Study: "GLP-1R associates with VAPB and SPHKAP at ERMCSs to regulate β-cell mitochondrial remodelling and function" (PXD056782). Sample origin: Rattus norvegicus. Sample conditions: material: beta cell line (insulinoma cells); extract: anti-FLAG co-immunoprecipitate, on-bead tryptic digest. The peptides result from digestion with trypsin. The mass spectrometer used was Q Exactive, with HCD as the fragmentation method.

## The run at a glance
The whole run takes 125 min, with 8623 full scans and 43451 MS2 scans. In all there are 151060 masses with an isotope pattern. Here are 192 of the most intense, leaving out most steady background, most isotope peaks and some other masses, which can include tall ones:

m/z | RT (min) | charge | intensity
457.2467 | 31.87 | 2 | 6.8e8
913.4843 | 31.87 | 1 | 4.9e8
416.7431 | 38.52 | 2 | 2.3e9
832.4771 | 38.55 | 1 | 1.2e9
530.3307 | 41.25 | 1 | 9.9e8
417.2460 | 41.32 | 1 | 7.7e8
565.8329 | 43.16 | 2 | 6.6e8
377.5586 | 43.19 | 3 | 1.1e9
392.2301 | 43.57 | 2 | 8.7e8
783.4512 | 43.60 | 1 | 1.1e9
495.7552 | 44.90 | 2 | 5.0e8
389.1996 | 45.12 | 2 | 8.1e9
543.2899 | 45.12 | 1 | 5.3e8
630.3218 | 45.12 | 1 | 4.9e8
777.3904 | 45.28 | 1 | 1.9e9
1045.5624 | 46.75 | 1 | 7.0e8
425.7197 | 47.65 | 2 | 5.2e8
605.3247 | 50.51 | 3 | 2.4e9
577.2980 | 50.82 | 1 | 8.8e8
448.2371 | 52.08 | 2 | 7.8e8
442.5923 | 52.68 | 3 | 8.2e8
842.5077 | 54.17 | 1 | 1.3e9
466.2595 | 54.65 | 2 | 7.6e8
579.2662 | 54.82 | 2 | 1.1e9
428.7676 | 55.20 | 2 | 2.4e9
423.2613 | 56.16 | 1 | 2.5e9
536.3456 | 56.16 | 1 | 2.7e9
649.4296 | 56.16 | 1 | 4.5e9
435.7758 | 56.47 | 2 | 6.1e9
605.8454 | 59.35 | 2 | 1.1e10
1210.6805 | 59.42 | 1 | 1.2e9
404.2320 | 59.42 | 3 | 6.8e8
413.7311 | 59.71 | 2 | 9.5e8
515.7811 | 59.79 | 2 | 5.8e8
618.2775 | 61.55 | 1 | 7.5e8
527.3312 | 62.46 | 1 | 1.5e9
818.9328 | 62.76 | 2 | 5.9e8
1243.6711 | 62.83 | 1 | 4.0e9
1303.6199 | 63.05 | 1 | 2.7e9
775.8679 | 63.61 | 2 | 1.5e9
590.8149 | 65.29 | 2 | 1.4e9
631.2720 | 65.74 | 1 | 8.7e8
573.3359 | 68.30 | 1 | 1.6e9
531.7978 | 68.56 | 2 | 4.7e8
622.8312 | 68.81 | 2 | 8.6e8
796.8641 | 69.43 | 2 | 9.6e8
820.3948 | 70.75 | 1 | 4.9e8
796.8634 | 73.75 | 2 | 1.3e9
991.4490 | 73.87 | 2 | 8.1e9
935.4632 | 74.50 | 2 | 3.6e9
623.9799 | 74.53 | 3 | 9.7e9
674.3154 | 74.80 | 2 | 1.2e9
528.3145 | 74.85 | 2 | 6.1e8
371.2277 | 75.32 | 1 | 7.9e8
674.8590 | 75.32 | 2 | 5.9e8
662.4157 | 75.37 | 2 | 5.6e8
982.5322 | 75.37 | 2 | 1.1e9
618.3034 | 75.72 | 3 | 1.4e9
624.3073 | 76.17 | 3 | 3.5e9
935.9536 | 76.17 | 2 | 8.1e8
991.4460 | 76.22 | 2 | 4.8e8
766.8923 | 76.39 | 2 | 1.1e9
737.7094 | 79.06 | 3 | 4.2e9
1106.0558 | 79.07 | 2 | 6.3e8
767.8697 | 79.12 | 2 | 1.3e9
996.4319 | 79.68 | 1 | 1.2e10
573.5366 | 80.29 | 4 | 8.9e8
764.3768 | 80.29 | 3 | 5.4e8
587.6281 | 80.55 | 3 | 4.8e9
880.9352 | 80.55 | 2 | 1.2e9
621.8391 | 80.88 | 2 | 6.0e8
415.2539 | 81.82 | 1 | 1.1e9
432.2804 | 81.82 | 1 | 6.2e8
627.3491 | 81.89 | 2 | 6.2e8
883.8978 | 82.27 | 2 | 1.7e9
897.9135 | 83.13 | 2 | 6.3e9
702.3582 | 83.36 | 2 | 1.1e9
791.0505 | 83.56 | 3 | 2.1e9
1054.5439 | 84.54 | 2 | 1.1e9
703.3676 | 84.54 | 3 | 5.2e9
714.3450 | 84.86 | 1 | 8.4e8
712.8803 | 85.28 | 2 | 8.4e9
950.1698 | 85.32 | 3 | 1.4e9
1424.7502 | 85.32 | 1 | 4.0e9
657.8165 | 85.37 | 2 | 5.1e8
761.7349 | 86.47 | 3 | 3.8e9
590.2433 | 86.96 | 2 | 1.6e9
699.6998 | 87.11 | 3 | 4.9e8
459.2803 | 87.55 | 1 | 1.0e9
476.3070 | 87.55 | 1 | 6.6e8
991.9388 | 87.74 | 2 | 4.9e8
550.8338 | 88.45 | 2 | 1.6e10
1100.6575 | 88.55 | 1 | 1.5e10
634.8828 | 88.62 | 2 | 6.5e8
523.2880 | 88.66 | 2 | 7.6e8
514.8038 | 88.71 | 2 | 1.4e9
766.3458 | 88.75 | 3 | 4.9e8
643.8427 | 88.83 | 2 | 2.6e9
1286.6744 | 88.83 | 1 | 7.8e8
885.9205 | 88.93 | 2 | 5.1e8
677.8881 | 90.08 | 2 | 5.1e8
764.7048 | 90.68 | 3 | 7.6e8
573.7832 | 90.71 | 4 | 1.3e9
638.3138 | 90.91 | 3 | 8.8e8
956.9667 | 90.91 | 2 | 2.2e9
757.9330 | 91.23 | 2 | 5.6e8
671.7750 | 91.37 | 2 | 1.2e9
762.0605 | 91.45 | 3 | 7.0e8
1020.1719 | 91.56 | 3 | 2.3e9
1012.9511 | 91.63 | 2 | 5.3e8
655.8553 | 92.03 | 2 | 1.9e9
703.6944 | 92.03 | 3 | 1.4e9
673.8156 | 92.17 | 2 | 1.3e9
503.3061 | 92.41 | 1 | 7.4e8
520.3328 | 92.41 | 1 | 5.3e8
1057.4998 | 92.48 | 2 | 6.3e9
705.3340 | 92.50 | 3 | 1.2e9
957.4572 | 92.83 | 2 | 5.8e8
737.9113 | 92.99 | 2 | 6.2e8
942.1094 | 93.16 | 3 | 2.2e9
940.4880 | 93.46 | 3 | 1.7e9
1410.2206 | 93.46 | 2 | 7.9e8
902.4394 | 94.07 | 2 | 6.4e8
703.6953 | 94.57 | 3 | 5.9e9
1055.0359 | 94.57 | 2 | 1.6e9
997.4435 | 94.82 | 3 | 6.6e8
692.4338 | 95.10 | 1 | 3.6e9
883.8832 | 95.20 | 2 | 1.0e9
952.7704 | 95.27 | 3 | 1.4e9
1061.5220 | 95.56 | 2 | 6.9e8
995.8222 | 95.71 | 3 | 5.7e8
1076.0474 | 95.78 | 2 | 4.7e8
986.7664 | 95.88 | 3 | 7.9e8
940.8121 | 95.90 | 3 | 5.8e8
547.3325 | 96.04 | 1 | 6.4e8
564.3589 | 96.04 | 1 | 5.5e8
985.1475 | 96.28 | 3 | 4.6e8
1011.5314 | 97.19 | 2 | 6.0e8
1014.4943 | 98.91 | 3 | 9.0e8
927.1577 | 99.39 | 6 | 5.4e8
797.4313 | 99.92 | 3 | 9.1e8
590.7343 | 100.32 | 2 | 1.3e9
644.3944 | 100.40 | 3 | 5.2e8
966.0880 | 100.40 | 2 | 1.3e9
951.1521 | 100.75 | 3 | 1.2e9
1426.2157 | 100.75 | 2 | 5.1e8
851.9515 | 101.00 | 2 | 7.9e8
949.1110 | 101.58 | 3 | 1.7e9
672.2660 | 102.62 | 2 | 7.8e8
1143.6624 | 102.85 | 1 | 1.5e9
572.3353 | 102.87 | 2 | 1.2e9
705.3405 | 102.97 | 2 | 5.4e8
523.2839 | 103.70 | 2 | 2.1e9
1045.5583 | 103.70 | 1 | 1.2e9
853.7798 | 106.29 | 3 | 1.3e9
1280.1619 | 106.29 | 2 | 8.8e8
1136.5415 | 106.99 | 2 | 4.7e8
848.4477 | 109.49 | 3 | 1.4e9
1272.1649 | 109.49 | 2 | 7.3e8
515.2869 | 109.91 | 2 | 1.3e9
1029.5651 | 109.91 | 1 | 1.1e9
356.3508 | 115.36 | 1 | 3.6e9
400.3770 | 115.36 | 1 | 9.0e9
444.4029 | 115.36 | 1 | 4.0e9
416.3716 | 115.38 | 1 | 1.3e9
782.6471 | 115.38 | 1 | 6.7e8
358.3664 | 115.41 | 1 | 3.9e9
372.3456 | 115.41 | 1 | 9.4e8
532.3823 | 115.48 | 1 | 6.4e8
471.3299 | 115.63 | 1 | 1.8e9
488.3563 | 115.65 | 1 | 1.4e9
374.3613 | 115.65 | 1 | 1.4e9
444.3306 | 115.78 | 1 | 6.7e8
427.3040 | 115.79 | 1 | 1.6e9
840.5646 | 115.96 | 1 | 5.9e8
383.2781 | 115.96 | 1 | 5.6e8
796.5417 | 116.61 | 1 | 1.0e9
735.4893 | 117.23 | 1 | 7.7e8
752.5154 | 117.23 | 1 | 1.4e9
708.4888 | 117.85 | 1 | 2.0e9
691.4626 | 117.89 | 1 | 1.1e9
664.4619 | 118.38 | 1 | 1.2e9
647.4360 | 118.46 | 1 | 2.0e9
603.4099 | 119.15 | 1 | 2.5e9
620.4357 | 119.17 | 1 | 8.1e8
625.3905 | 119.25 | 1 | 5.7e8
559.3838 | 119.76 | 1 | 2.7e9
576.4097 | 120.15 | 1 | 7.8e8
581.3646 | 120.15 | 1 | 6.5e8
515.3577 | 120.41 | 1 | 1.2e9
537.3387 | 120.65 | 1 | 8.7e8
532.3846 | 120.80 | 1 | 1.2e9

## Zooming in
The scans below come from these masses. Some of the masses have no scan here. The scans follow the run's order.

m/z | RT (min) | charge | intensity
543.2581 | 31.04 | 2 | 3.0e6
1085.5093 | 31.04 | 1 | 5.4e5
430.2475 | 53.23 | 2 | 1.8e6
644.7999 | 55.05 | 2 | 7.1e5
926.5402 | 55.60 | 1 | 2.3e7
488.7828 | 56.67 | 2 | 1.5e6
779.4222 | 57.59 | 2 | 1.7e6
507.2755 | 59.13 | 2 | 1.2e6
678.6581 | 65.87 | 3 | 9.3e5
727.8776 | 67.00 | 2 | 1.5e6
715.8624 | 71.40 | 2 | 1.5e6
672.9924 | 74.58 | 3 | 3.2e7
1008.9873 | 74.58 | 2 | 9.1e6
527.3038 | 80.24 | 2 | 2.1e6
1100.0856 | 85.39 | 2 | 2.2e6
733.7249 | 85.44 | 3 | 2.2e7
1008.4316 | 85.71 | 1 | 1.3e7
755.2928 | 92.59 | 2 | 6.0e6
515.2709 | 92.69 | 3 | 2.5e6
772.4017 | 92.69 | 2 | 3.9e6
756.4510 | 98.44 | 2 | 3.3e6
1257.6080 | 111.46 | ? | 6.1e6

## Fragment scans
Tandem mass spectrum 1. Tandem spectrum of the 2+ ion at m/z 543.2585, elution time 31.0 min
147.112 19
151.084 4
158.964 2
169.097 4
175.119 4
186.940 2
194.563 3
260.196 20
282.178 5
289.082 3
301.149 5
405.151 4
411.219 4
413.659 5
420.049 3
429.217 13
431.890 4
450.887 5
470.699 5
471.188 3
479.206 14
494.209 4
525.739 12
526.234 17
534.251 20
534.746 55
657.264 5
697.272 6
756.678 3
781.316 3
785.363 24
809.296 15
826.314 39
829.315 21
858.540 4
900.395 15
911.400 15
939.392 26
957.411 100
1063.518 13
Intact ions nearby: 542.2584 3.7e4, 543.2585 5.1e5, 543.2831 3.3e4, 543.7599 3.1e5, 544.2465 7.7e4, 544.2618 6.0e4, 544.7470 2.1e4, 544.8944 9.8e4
Top hit: KGDSSAEELK and a sodium ion in place of a proton (+21.982 Da), position not fixed by the fragments
Confidence: 90%
Identified fragments: y1 147.112; b2-NH3 169.097; y2 260.196; b3 301.149; b8-NH3 2+ 405.151; y3 411.219; b8 2+ 413.659; y9-NH3 2+ 470.699; y9 2+ 479.206; prec-H2O 2+ 534.251; prec-NH3 2+ 534.746; y7 785.363; b8-NH3 809.296; b8 826.314; y8 900.395; a9 911.400; b9 939.392; y9 957.411

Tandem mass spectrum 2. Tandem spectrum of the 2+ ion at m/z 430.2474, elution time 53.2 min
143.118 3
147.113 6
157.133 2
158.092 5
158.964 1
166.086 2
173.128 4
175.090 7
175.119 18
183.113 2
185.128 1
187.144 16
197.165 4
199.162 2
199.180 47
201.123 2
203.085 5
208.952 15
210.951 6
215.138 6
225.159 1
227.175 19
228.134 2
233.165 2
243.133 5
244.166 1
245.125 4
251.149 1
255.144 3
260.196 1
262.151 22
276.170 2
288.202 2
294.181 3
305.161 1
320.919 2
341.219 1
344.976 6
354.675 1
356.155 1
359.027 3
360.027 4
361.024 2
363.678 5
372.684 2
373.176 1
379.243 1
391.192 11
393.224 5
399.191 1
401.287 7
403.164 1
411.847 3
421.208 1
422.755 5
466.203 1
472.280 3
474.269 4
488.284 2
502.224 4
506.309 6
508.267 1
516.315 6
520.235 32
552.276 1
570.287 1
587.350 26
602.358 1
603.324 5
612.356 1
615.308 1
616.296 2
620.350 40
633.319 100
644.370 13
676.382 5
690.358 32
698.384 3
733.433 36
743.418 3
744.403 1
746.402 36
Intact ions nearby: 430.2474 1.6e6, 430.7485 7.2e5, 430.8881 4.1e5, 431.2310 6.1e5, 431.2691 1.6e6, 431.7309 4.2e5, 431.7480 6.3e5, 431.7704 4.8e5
Top hit: ILLEESR
Confidence: 98%
Identified fragments: y1-NH3 158.092; y1 175.119; a2 199.180; int(LE-CO) 215.138; b2 227.175; int(LE) 243.133; y2-NH3 245.125; y2 262.151; y3 391.192; y4-H2O 502.224; y4 520.235; y5-H2O 615.308; y5-NH3 616.296; y5 633.319; y6 746.402

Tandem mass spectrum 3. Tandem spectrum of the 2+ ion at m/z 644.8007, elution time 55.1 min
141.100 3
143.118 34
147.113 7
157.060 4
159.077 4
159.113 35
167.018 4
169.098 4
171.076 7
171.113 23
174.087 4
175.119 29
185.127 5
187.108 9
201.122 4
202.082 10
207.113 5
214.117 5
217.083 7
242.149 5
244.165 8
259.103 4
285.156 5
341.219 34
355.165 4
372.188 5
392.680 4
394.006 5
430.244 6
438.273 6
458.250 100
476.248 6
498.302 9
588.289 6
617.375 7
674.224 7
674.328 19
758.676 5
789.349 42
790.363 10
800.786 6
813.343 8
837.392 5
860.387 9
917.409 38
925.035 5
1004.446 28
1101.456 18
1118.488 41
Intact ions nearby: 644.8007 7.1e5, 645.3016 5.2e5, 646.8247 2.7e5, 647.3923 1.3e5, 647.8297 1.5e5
Top hit: AVNSGADTDPWR
Confidence: 99%
Identified fragments: a2 143.118; b2 171.113; int(NS-CO) 174.087; y1 175.119; int(NS) 202.082; int(VN) 214.117; int(DT) 217.083; int(NSG) 259.103; b3 285.156; b4-NH3 355.165; b4 372.188; y3 458.250; y5 674.328; y6 789.349; b9-H2O 813.343; y7 860.387; y8 917.409; y9 1004.446; y10-NH3 1101.456; y10 1118.488

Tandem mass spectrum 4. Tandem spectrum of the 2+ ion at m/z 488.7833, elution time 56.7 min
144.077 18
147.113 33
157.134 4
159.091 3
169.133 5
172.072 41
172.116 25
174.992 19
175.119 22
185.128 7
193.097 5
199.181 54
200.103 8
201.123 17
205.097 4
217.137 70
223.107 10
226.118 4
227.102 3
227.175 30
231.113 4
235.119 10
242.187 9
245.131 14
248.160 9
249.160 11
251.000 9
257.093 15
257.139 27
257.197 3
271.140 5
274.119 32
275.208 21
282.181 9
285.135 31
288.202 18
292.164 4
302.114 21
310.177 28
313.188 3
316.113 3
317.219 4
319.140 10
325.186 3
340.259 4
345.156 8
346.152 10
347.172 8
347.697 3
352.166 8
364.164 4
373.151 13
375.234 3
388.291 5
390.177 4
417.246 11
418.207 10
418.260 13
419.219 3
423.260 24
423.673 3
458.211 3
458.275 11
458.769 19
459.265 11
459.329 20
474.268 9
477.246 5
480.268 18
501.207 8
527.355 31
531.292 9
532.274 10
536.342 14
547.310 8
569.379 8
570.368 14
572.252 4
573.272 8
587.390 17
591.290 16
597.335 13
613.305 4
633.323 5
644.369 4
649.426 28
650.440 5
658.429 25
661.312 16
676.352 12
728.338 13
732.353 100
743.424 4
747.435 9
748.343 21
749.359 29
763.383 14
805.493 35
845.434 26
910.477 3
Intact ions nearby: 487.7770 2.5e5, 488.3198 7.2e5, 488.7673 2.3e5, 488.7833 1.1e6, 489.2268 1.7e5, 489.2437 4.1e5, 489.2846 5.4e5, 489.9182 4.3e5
Top hit: [Carbamyl]-QFAQALKK
Confidence: 85%
Identified fragments: a1 144.077; y1 147.113; b1 172.072; y2-H2O 257.197; int(AQA) 271.140; y2 275.208; b2-NH3 302.114; int(QAL) 313.188; b2 319.140; int(FAQ) 347.172; b3-NH3 373.151; y3 388.291; b3 390.177; int(FAQA) 418.207; y4 459.329; prec-NH3 2+ 480.268; b4-NH3 501.207; b5-NH3 572.252; y5 587.390; y6 658.429; y7 805.493

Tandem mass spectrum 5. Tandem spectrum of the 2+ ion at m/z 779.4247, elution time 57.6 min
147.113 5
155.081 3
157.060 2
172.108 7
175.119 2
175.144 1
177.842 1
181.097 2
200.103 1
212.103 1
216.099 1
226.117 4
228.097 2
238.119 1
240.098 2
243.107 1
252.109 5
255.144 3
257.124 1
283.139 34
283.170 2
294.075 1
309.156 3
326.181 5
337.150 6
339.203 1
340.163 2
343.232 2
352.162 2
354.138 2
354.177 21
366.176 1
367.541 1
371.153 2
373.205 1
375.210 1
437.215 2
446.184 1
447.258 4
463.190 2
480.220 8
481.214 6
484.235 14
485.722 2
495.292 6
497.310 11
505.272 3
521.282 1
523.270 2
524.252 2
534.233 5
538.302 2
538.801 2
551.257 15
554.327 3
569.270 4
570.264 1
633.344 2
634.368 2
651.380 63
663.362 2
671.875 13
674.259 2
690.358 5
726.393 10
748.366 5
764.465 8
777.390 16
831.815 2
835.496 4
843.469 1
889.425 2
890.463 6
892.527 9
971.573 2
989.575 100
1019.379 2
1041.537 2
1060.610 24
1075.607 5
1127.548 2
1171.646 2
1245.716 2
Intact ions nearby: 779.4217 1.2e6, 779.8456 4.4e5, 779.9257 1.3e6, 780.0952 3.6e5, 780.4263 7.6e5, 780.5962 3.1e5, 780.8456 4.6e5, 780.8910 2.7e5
Top hit: GGTPGQAPGALPGPGPVK
Confidence: 99%
Identified fragments: y1 147.113; int(PG) 155.081; int(QA-CO) 172.108; int(QA) 200.103; int(GPG) 212.103; b3 216.099; int(APG) 226.117; int(GQA) 257.124; int(PGQ) 283.139; int(PGPG) 309.156; int(PGAL) 339.203; y3 343.232; b5-H2O 352.162; int(PGQA) 354.177; b6-H2O 480.220; y11 2+ 495.292; y5 497.310; b7-H2O 551.257; y6 554.327; b7 569.270; y7 651.380; y15-NH3 2+ 663.362; y15 2+ 671.875; y8 764.465; y9 835.496; y10 892.527; y11 989.575; y12 1060.610; y13-NH3 1171.646

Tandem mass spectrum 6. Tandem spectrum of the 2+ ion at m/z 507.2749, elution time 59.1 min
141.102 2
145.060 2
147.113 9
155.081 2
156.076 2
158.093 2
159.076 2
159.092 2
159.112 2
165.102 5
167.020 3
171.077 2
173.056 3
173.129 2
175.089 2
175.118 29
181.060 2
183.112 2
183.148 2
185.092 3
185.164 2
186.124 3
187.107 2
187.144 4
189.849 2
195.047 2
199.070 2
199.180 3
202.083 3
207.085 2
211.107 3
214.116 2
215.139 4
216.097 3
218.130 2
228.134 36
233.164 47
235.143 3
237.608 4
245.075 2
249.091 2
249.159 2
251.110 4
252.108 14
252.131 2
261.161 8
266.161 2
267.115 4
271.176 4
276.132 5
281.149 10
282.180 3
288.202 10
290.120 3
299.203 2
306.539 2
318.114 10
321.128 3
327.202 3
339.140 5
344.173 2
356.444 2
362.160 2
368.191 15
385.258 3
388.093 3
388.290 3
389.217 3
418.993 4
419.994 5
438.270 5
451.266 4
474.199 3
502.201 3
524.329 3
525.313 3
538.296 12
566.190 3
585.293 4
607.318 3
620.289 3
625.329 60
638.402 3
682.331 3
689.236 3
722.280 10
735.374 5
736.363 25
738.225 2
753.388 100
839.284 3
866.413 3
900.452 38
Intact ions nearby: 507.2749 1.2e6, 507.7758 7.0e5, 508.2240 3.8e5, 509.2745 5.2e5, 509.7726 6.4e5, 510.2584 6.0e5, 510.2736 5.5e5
Top hit: IFQSSYIR
Confidence: 99%
Identified fragments: y1-NH3 158.093; y1 175.118; int(QS) 216.097; a2 233.164; b2 261.161; y2-NH3 271.176; int(FQ) 276.132; y2 288.202; y6-H2O 2+ 368.191; b3 389.217; y3 451.266; y4 538.296; y5-H2O 607.318; y5 625.329; y6-H2O 735.374; y6-NH3 736.363; y6 753.388; y7 900.452

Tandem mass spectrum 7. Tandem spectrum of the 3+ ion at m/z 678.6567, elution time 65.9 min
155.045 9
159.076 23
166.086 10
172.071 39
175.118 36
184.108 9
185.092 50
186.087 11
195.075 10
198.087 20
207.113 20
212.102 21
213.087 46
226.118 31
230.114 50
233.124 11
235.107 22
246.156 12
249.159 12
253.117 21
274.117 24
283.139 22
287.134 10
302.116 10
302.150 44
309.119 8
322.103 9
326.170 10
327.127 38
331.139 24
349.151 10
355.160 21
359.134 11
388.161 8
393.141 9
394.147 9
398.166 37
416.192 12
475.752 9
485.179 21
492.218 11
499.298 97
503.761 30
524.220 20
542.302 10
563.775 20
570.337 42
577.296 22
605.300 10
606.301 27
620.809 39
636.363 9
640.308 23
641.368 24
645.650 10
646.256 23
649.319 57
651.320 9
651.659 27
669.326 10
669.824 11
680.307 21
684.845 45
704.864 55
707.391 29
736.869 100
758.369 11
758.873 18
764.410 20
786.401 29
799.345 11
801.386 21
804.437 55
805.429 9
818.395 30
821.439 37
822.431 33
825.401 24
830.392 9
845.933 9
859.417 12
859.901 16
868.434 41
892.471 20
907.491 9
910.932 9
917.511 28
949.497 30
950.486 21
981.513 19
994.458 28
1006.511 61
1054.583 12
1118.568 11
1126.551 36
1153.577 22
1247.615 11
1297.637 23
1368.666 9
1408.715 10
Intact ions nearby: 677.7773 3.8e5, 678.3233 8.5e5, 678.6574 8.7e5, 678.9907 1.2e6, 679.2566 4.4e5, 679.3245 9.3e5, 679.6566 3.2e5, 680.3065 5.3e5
Top hit: DPNAYPQEHLYVM[Oxidation]VNAR at M+1
Confidence: 99%
Identified fragments: y1 175.118; a2 185.092; b2-H2O 195.075; b2 213.087; y2 246.156; int(PNA) 283.139; b3-H2O 309.119; b3 327.127; int(NAY) 349.151; int(PQE) 355.160; b4 398.166; int(PQEH) 492.218; y5-CH4SO 542.302; int(PQEHL) 605.300; y5 606.301; y6-CH4SO 641.368; y12-CH4SO 2+ 704.864; y12 2+ 736.869; y13-CH4SO 2+ 786.401; y7-CH4SO 804.437; y13 2+ 818.395; y7 868.434; y15 2+ 910.932; y8-CH4SO 917.511; y8 981.513; y9 1118.568; y10 1247.615

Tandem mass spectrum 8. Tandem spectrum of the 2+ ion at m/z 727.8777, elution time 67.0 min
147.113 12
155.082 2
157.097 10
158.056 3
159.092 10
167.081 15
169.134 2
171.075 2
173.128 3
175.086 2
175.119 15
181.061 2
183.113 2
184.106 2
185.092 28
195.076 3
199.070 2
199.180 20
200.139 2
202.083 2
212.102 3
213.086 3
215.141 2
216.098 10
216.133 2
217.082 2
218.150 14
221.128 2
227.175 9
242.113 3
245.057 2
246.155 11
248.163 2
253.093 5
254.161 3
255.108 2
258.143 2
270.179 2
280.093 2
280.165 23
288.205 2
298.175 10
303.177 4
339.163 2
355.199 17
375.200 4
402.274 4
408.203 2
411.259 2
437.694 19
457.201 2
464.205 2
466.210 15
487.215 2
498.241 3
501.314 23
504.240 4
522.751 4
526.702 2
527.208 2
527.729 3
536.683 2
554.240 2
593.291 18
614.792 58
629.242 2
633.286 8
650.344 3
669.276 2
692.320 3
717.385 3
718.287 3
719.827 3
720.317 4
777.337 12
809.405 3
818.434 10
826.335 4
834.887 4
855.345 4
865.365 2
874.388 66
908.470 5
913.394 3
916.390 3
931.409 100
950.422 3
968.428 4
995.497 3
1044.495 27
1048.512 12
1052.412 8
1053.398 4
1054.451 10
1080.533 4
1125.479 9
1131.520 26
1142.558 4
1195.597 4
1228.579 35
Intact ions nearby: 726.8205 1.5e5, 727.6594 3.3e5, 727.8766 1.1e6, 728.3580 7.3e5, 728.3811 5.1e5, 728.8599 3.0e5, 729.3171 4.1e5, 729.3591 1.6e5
Top hit: LLPSIGPGSEEEAR
Confidence: 99%
Identified fragments: int(GP) 155.082; int(PS-CO) 157.097; int(PS-H2O) 167.081; y1 175.119; int(PS) 185.092; int(SE-H2O) 199.070; a2 199.180; int(GPG) 212.102; int(SE) 217.082; b2 227.175; int(PGS) 242.113; y2 246.155; int(SIG) 258.143; int(LPS-H2O) 280.165; int(LPS) 298.175; int(PSIG) 355.199; y3 375.200; b4 411.259; y8 2+ 437.694; y9-H2O 2+ 457.201; y9 2+ 466.210; y4-NH3 487.215; y4 504.240; y10 2+ 522.751; y12 2+ 614.792; int(PGSEEE) 629.242; y5 633.286; y6 720.317; y7 777.337; y8 874.388; y9-H2O 913.394; y9 931.409; y10 1044.495; y11 1131.520; y12 1228.579

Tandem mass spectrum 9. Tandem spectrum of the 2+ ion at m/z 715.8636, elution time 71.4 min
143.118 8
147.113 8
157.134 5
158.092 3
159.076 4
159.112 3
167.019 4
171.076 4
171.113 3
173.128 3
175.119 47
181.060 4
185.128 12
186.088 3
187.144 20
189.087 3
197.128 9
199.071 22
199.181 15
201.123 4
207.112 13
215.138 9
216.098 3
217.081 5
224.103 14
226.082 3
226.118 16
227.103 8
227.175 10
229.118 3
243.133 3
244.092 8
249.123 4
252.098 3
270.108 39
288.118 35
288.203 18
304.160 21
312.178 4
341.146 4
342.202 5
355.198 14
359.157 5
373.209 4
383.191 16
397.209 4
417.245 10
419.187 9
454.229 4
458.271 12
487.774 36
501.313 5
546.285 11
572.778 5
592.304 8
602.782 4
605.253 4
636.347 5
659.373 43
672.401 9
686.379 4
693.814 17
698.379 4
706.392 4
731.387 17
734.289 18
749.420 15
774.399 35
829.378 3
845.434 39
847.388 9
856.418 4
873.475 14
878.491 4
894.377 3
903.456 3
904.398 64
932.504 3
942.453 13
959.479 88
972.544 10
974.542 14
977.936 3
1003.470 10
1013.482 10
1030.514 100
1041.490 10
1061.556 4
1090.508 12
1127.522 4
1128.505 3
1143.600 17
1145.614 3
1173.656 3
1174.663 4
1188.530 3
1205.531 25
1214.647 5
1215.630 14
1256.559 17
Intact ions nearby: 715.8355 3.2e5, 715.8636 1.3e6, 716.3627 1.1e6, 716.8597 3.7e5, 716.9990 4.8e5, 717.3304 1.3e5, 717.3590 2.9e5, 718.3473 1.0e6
Top hit: ESALANADLEEIR
Confidence: 90%
Identified fragments: int(AL-CO) 157.134; y1-NH3 158.092; int(SA) 159.076; y1 175.119; int(AL) 185.128; int(AN) 186.088; a2 189.087; b2-H2O 199.071; int(DL-CO) 201.123; int(LE-CO) 215.138; b2 217.081; int(DL) 229.118; int(LE) 243.133; b3-H2O 270.108; b3 288.118; y2 288.203; b4-H2O 383.191; y3 417.245; b5-H2O 454.229; y4 546.285; y5 659.373; y6 774.399; y7 845.434; y8-NH3 942.453; y8 959.479; y9-NH3 1013.482; y9 1030.514; y10 1143.600; y11 1214.647

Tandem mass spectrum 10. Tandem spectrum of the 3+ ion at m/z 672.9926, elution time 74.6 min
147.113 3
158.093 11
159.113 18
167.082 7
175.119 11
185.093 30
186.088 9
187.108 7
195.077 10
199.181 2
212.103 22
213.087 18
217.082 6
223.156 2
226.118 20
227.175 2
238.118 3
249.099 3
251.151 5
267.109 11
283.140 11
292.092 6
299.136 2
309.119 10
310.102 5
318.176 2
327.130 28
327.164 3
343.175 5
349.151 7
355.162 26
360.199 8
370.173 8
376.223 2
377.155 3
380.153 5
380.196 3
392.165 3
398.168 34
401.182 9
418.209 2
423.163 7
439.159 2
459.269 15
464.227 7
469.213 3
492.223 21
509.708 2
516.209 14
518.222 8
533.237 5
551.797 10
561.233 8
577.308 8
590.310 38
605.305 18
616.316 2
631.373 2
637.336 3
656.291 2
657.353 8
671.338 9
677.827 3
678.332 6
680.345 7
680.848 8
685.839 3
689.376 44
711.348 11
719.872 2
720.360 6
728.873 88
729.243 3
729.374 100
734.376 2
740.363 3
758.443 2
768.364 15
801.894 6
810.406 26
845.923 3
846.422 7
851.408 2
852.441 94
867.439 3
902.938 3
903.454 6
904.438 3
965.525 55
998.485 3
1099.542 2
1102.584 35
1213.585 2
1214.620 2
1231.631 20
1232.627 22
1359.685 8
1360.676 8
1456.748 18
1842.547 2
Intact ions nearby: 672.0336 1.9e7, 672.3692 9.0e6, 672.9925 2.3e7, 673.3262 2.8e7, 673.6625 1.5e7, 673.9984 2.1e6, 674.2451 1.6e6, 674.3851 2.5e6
Top hit: DPNAYPQEHLYVMVNAR
Confidence: 99%
Identified fragments: y1-NH3 158.093; y1 175.119; a2 185.093; int(NA) 186.088; b2-H2O 195.077; int(PN) 212.103; b2 213.087; int(HL-CO) 223.156; int(PQ) 226.118; int(EH-H2O) 249.099; int(HL) 251.151; int(EH) 267.109; int(PNA) 283.140; a3 299.136; b3-H2O 309.119; b3-NH3 310.102; b3 327.130; y3-NH3 343.175; int(NAY) 349.151; int(PQE) 355.162; y3 360.199; a4 370.173; int(LYV) 376.223; b4-H2O 380.153; int(EHL) 380.196; b4 398.168; y7-NH3 2+ 418.209; y4 459.269; int(PQEH) 492.223; int(YPQE) 518.222; a5 533.237; y9 2+ 551.797; b5 561.233; y5 590.310; int(PQEHL) 605.305; y10 2+ 616.316; b11-NH3 2+ 656.291; y11-H2O 2+ 671.338; y11 2+ 680.345; y11 2+ iso1 680.848; y6 689.376; y12-H2O 2+ 719.872; y12-NH3 2+ 720.360; y12 2+ 728.873; y12 2+ iso1 729.374; int(PQEHLY) 768.364; y13-NH3 2+ 801.894; y13 2+ 810.406; y14 2+ 845.923; y7 852.441; y15 2+ 902.938; y8 965.525; y9 1102.584; y10 1231.631; y10 iso1 1232.627; y11 1359.685; y12 1456.748

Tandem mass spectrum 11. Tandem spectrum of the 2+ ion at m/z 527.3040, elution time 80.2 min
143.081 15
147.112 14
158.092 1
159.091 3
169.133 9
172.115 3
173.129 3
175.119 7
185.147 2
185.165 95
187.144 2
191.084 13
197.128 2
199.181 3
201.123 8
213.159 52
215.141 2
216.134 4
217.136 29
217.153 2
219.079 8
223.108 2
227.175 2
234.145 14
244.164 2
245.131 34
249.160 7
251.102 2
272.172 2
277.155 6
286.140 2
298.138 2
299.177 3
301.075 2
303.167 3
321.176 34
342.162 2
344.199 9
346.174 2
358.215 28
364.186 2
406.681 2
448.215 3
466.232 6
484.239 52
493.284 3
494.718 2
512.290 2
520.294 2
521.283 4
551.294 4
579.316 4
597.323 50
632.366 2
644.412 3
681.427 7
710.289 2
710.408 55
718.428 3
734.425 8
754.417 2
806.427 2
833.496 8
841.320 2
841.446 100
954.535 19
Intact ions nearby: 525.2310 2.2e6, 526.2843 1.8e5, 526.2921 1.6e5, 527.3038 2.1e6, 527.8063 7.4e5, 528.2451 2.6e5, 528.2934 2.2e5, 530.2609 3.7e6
Top hit: VLMLLYSSK
Confidence: 99%
Identified fragments: y1 147.112; a2 185.165; int(LL-CO) 199.181; b2 213.159; y2-H2O 216.134; int(LM-CO) 217.136; int(YS-CO) 223.108; int(LL) 227.175; y2 234.145; int(LM) 245.131; int(LY-CO) 249.160; int(YS) 251.102; int(LY) 277.155; y3-H2O 303.167; y3 321.176; b3 344.199; int(LYS-H2O) 346.174; int(LML) 358.215; int(LYS) 364.186; y4-H2O 466.232; y4 484.239; y5-H2O 579.316; y5 597.323; y6 710.408; y7 841.446; y8 954.535

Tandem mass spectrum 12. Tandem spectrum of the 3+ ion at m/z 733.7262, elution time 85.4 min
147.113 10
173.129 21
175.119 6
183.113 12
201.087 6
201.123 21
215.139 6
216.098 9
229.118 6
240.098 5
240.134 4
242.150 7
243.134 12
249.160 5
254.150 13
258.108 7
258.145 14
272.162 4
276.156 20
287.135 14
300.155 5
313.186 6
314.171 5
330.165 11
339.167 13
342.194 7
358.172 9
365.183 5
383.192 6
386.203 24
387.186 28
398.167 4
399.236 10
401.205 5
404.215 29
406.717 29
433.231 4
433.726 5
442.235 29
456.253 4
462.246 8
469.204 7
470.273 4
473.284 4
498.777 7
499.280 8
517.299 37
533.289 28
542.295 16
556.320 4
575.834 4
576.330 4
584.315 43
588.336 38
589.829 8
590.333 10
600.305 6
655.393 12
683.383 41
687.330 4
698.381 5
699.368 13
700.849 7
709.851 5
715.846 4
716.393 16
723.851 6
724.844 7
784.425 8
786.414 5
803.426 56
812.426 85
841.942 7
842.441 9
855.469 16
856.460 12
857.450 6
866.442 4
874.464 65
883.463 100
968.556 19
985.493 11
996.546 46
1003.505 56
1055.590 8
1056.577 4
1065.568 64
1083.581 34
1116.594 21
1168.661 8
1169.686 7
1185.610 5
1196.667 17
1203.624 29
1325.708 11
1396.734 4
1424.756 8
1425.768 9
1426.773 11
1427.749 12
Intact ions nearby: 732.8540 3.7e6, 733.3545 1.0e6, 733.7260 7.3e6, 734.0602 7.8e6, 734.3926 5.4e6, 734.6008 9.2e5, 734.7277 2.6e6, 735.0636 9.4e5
Top hit: RLEGQVEALSLEASQALQEK
Confidence: 99%
Identified fragments: y1 147.113; int(LS-CO) 173.129; int(LS-H2O) 183.113; int(EA) 201.087; int(LS) 201.123; int(LE-CO) 215.139; int(SQ) 216.098; int(VE) 229.118; int(QE-H2O) 240.098; int(LQ) 242.150; int(LE) 243.134; int(ALS-H2O) 254.150; int(QE) 258.108; y2-H2O 258.145; int(ALS) 272.162; y2 276.156; int(ASQ) 287.135; int(LEG) 300.155; int(QAL) 313.186; int(EAL) 314.171; int(SLE) 330.165; b6 2+ 342.194; int(ASQA) 358.172; y3-H2O 386.203; y3-NH3 387.186; b3 399.236; int(EALS) 401.205; y3 404.215; b7 2+ 406.717; b8-H2O 2+ 433.231; b8-NH3 2+ 433.726; b8 2+ 442.235; b4 456.253; b9 2+ 498.777; b9 2+ iso1 499.280; y4 517.299; b10-H2O 2+ 533.289; b10 2+ 542.295; a5 556.320; b5 584.315; y5 588.336; b11-H2O 2+ 589.829; b11-H2O 2+ iso1 590.333; a6 655.393; b6 683.383; y6-H2O 698.381; y6-NH3 699.368; y6 716.393; y7 803.426; b7 812.426; b16 2+ 841.942; b16 2+ iso1 842.441; a8 855.469; y8-H2O 856.460; b8-NH3 866.442; y8 874.464; b8 883.463; a9 968.556; y9-H2O 985.493; b9 996.546; y9 1003.505; a10 1055.590; b10-H2O 1065.568; b10 1083.581; y10 1116.594; y11-H2O 1185.610; b11 1196.667; y11 1203.624; b12 1325.708; b13 1396.734

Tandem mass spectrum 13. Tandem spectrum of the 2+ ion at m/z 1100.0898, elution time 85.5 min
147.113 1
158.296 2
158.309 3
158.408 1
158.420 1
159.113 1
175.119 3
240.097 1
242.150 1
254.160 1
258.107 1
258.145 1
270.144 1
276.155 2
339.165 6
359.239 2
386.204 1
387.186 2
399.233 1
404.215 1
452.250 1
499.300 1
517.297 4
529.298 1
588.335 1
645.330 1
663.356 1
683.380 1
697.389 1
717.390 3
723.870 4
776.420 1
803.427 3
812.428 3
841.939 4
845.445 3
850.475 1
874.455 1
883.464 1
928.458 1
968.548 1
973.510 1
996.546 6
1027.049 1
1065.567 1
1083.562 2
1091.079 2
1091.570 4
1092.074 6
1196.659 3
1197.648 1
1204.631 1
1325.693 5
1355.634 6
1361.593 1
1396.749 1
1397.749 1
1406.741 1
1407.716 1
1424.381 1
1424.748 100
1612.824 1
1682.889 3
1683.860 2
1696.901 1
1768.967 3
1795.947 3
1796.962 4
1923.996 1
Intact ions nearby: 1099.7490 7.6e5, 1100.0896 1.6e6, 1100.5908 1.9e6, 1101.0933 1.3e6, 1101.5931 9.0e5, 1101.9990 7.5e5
The same neutral mass as scan 12, in a different charge state and at about the same time. Recurring here: that scan's b16 2+, y1, y2, y3, y4, y5, y7 and y8.
Top hit: RLEGQVEALSLEASQALQEK
Confidence: 99%
Identified fragments: y1 147.113; y2-H2O 258.145; y2 276.155; y3-H2O 386.204; y3-NH3 387.186; b3 399.233; y3 404.215; y4 517.297; y5 588.335; b12 2+ 663.356; b6 683.380; y7 803.427; b7 812.428; b16 2+ 841.939; y8 874.455; b8 883.464; a9 968.548; b9 996.546; b19 2+ 1027.049; b10-H2O 1065.567; b10 1083.562; prec-H2O 2+ 1091.079; prec-NH3 2+ 1091.570; prec-NH3 2+ iso1 1092.074; b11 1196.659; b12 1325.693; b13 1396.749; b13 iso1 1397.749; b16 1682.889; b17 1795.947; b17 iso1 1796.962; b18 1923.996

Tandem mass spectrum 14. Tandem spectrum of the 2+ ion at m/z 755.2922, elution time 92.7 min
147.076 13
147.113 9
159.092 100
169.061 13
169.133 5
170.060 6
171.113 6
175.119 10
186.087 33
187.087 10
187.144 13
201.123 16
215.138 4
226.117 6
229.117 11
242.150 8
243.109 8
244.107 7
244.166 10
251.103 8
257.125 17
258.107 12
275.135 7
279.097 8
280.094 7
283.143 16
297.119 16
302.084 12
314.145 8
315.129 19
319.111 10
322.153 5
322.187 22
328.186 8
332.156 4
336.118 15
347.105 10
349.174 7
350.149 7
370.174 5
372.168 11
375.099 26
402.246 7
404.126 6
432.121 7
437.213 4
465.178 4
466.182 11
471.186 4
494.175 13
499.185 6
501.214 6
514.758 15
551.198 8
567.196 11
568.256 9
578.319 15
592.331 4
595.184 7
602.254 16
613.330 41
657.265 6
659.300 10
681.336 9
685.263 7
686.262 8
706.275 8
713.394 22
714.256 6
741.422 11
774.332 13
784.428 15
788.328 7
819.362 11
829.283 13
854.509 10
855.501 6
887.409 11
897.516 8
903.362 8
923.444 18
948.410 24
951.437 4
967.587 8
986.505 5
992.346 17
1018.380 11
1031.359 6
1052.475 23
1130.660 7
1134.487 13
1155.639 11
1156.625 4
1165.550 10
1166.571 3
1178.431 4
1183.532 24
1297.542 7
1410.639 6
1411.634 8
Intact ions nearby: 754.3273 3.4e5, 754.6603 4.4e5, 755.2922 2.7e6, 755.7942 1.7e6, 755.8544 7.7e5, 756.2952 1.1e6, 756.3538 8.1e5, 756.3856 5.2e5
Top hit: none found
A peptide near this m/z would explain some peaks: GRTDGDWDDQEVLDYFSDK, 3+, precursor 754.32. Ions: y1 147.113; y3 349.174; b6 602.254; y5 659.300; y6 774.332; b7 788.328; y7 887.409; b8 903.362; b9 1018.380

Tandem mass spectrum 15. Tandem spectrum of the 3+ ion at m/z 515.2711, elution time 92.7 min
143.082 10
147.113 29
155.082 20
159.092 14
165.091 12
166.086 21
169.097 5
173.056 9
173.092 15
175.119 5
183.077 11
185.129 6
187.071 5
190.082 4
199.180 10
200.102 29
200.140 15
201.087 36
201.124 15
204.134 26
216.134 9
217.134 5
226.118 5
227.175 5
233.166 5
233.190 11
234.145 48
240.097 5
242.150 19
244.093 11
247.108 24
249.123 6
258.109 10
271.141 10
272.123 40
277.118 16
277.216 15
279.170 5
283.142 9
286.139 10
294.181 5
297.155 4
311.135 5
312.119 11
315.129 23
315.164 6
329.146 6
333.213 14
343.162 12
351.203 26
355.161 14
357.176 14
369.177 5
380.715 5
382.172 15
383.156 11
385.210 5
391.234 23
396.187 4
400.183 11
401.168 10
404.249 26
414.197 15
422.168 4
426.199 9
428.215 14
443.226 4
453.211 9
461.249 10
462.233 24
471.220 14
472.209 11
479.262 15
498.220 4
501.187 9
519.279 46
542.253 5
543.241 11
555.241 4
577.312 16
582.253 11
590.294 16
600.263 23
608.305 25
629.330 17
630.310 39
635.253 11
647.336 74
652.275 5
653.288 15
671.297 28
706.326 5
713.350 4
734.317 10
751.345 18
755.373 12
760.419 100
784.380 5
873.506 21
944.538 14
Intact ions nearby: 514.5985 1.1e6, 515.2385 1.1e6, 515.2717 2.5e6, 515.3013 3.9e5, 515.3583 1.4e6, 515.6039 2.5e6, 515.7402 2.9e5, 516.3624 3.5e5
Top hit: GAAAEAEAILQDAVSK
Confidence: 99%
Identified fragments: int(AA) 143.082; y1 147.113; int(AE-CO) 173.092; int(AE-H2O) 183.077; int(AI) 185.129; int(DA) 187.071; int(IL-CO) 199.180; b3 200.102; int(AE) 201.087; y2-H2O 216.134; int(IL) 227.175; y2 234.145; int(LQ) 242.150; int(QD) 244.093; b4 271.141; int(AAE) 272.123; int(DAV) 286.139; int(QDA) 315.129; y6-H2O 2+ 315.164; y3 333.213; int(AAAE) 343.162; int(LQD) 357.176; y7 2+ 380.715; b5-H2O 382.172; int(AEAI) 385.210; b5 400.183; int(AEAE) 401.168; y4 404.249; int(QDAV) 414.197; int(LQDA) 428.215; a6 443.226; b6-H2O 453.211; b6 471.220; y5 519.279; b7-H2O 582.253; b7 600.263; y6-H2O 629.330; y6-NH3 630.310; y6 647.336; b8-H2O 653.288; b8 671.297; y7 760.419; b9 784.380; y8 873.506; y9 944.538

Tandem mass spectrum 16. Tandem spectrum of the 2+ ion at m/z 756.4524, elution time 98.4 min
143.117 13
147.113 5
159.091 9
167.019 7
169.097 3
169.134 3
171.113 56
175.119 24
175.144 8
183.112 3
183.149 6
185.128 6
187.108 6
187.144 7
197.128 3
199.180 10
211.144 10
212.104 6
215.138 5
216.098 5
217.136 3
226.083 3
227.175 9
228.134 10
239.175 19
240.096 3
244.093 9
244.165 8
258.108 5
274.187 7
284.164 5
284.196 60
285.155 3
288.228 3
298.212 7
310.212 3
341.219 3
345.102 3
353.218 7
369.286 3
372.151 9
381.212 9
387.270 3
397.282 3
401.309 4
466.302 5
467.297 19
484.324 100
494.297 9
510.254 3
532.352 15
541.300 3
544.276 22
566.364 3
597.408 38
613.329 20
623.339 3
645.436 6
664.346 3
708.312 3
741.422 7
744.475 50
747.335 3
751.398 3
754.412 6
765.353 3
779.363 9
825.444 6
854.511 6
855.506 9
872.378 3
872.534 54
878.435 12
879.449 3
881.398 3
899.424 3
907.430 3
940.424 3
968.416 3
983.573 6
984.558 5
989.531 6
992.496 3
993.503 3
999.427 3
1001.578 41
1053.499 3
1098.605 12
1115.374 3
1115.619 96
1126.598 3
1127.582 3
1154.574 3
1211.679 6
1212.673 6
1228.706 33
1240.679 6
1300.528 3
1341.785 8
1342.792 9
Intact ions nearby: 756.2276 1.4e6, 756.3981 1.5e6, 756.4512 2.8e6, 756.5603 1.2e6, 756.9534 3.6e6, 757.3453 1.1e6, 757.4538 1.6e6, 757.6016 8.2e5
Top hit: VALLNEQFLPLVR
Confidence: 99%
Identified fragments: a2 143.117; b2 171.113; y1 175.119; int(LP-CO) 183.149; int(AL) 185.128; int(LL-CO) 199.180; int(LP) 211.144; int(NE-CO) 216.098; int(NE-H2O) 226.083; int(LL) 227.175; int(LN) 228.134; int(EQ-H2O) 240.096; int(NE) 244.093; int(EQ) 258.108; y2 274.187; b3 284.196; int(ALL) 298.212; int(PLV) 310.212; int(LLN) 341.219; a4 369.286; int(NEQ) 372.151; y3 387.270; b4 397.282; y4-NH3 467.297; y4 484.324; b5-NH3 494.297; y5 597.408; b6-NH3 623.339; y6 744.475; b7-NH3 751.398; y7-NH3 855.506; y7 872.534; y8-H2O 983.573; y8-NH3 984.558; y8 1001.578; y9 1115.619; y10-NH3 1211.679; y10-NH3 iso1 1212.673; y10 1228.706; y11 1341.785; y11 iso1 1342.792

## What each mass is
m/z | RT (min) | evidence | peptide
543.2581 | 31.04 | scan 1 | KGDSSAEELK with a sodium ion in place of a proton (+21.982 Da); the site is not settled
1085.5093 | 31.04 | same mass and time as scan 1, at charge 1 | KGDSSAEELK with a sodium ion in place of a proton (+21.982 Da); the site is not settled
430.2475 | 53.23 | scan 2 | ILLEESR
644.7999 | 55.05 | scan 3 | AVNSGADTDPWR
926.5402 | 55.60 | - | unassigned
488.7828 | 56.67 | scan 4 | [Carbamyl]-QFAQALKK
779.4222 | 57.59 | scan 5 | GGTPGQAPGALPGPGPVK
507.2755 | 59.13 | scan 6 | IFQSSYIR
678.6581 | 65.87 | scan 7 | DPNAYPQEHLYVM[Oxidation]VNAR at M+1
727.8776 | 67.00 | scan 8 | LLPSIGPGSEEEAR
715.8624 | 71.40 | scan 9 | ESALANADLEEIR
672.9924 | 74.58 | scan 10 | DPNAYPQEHLYVMVNAR
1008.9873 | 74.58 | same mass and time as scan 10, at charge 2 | DPNAYPQEHLYVMVNAR
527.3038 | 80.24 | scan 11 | VLMLLYSSK
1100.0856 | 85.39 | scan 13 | RLEGQVEALSLEASQALQEK
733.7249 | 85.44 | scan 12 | RLEGQVEALSLEASQALQEK
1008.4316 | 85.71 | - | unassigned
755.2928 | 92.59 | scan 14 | unassigned
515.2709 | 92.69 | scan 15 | GAAAEAEAILQDAVSK
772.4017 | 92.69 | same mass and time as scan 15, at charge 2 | GAAAEAEAILQDAVSK
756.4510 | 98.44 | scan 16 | VALLNEQFLPLVR
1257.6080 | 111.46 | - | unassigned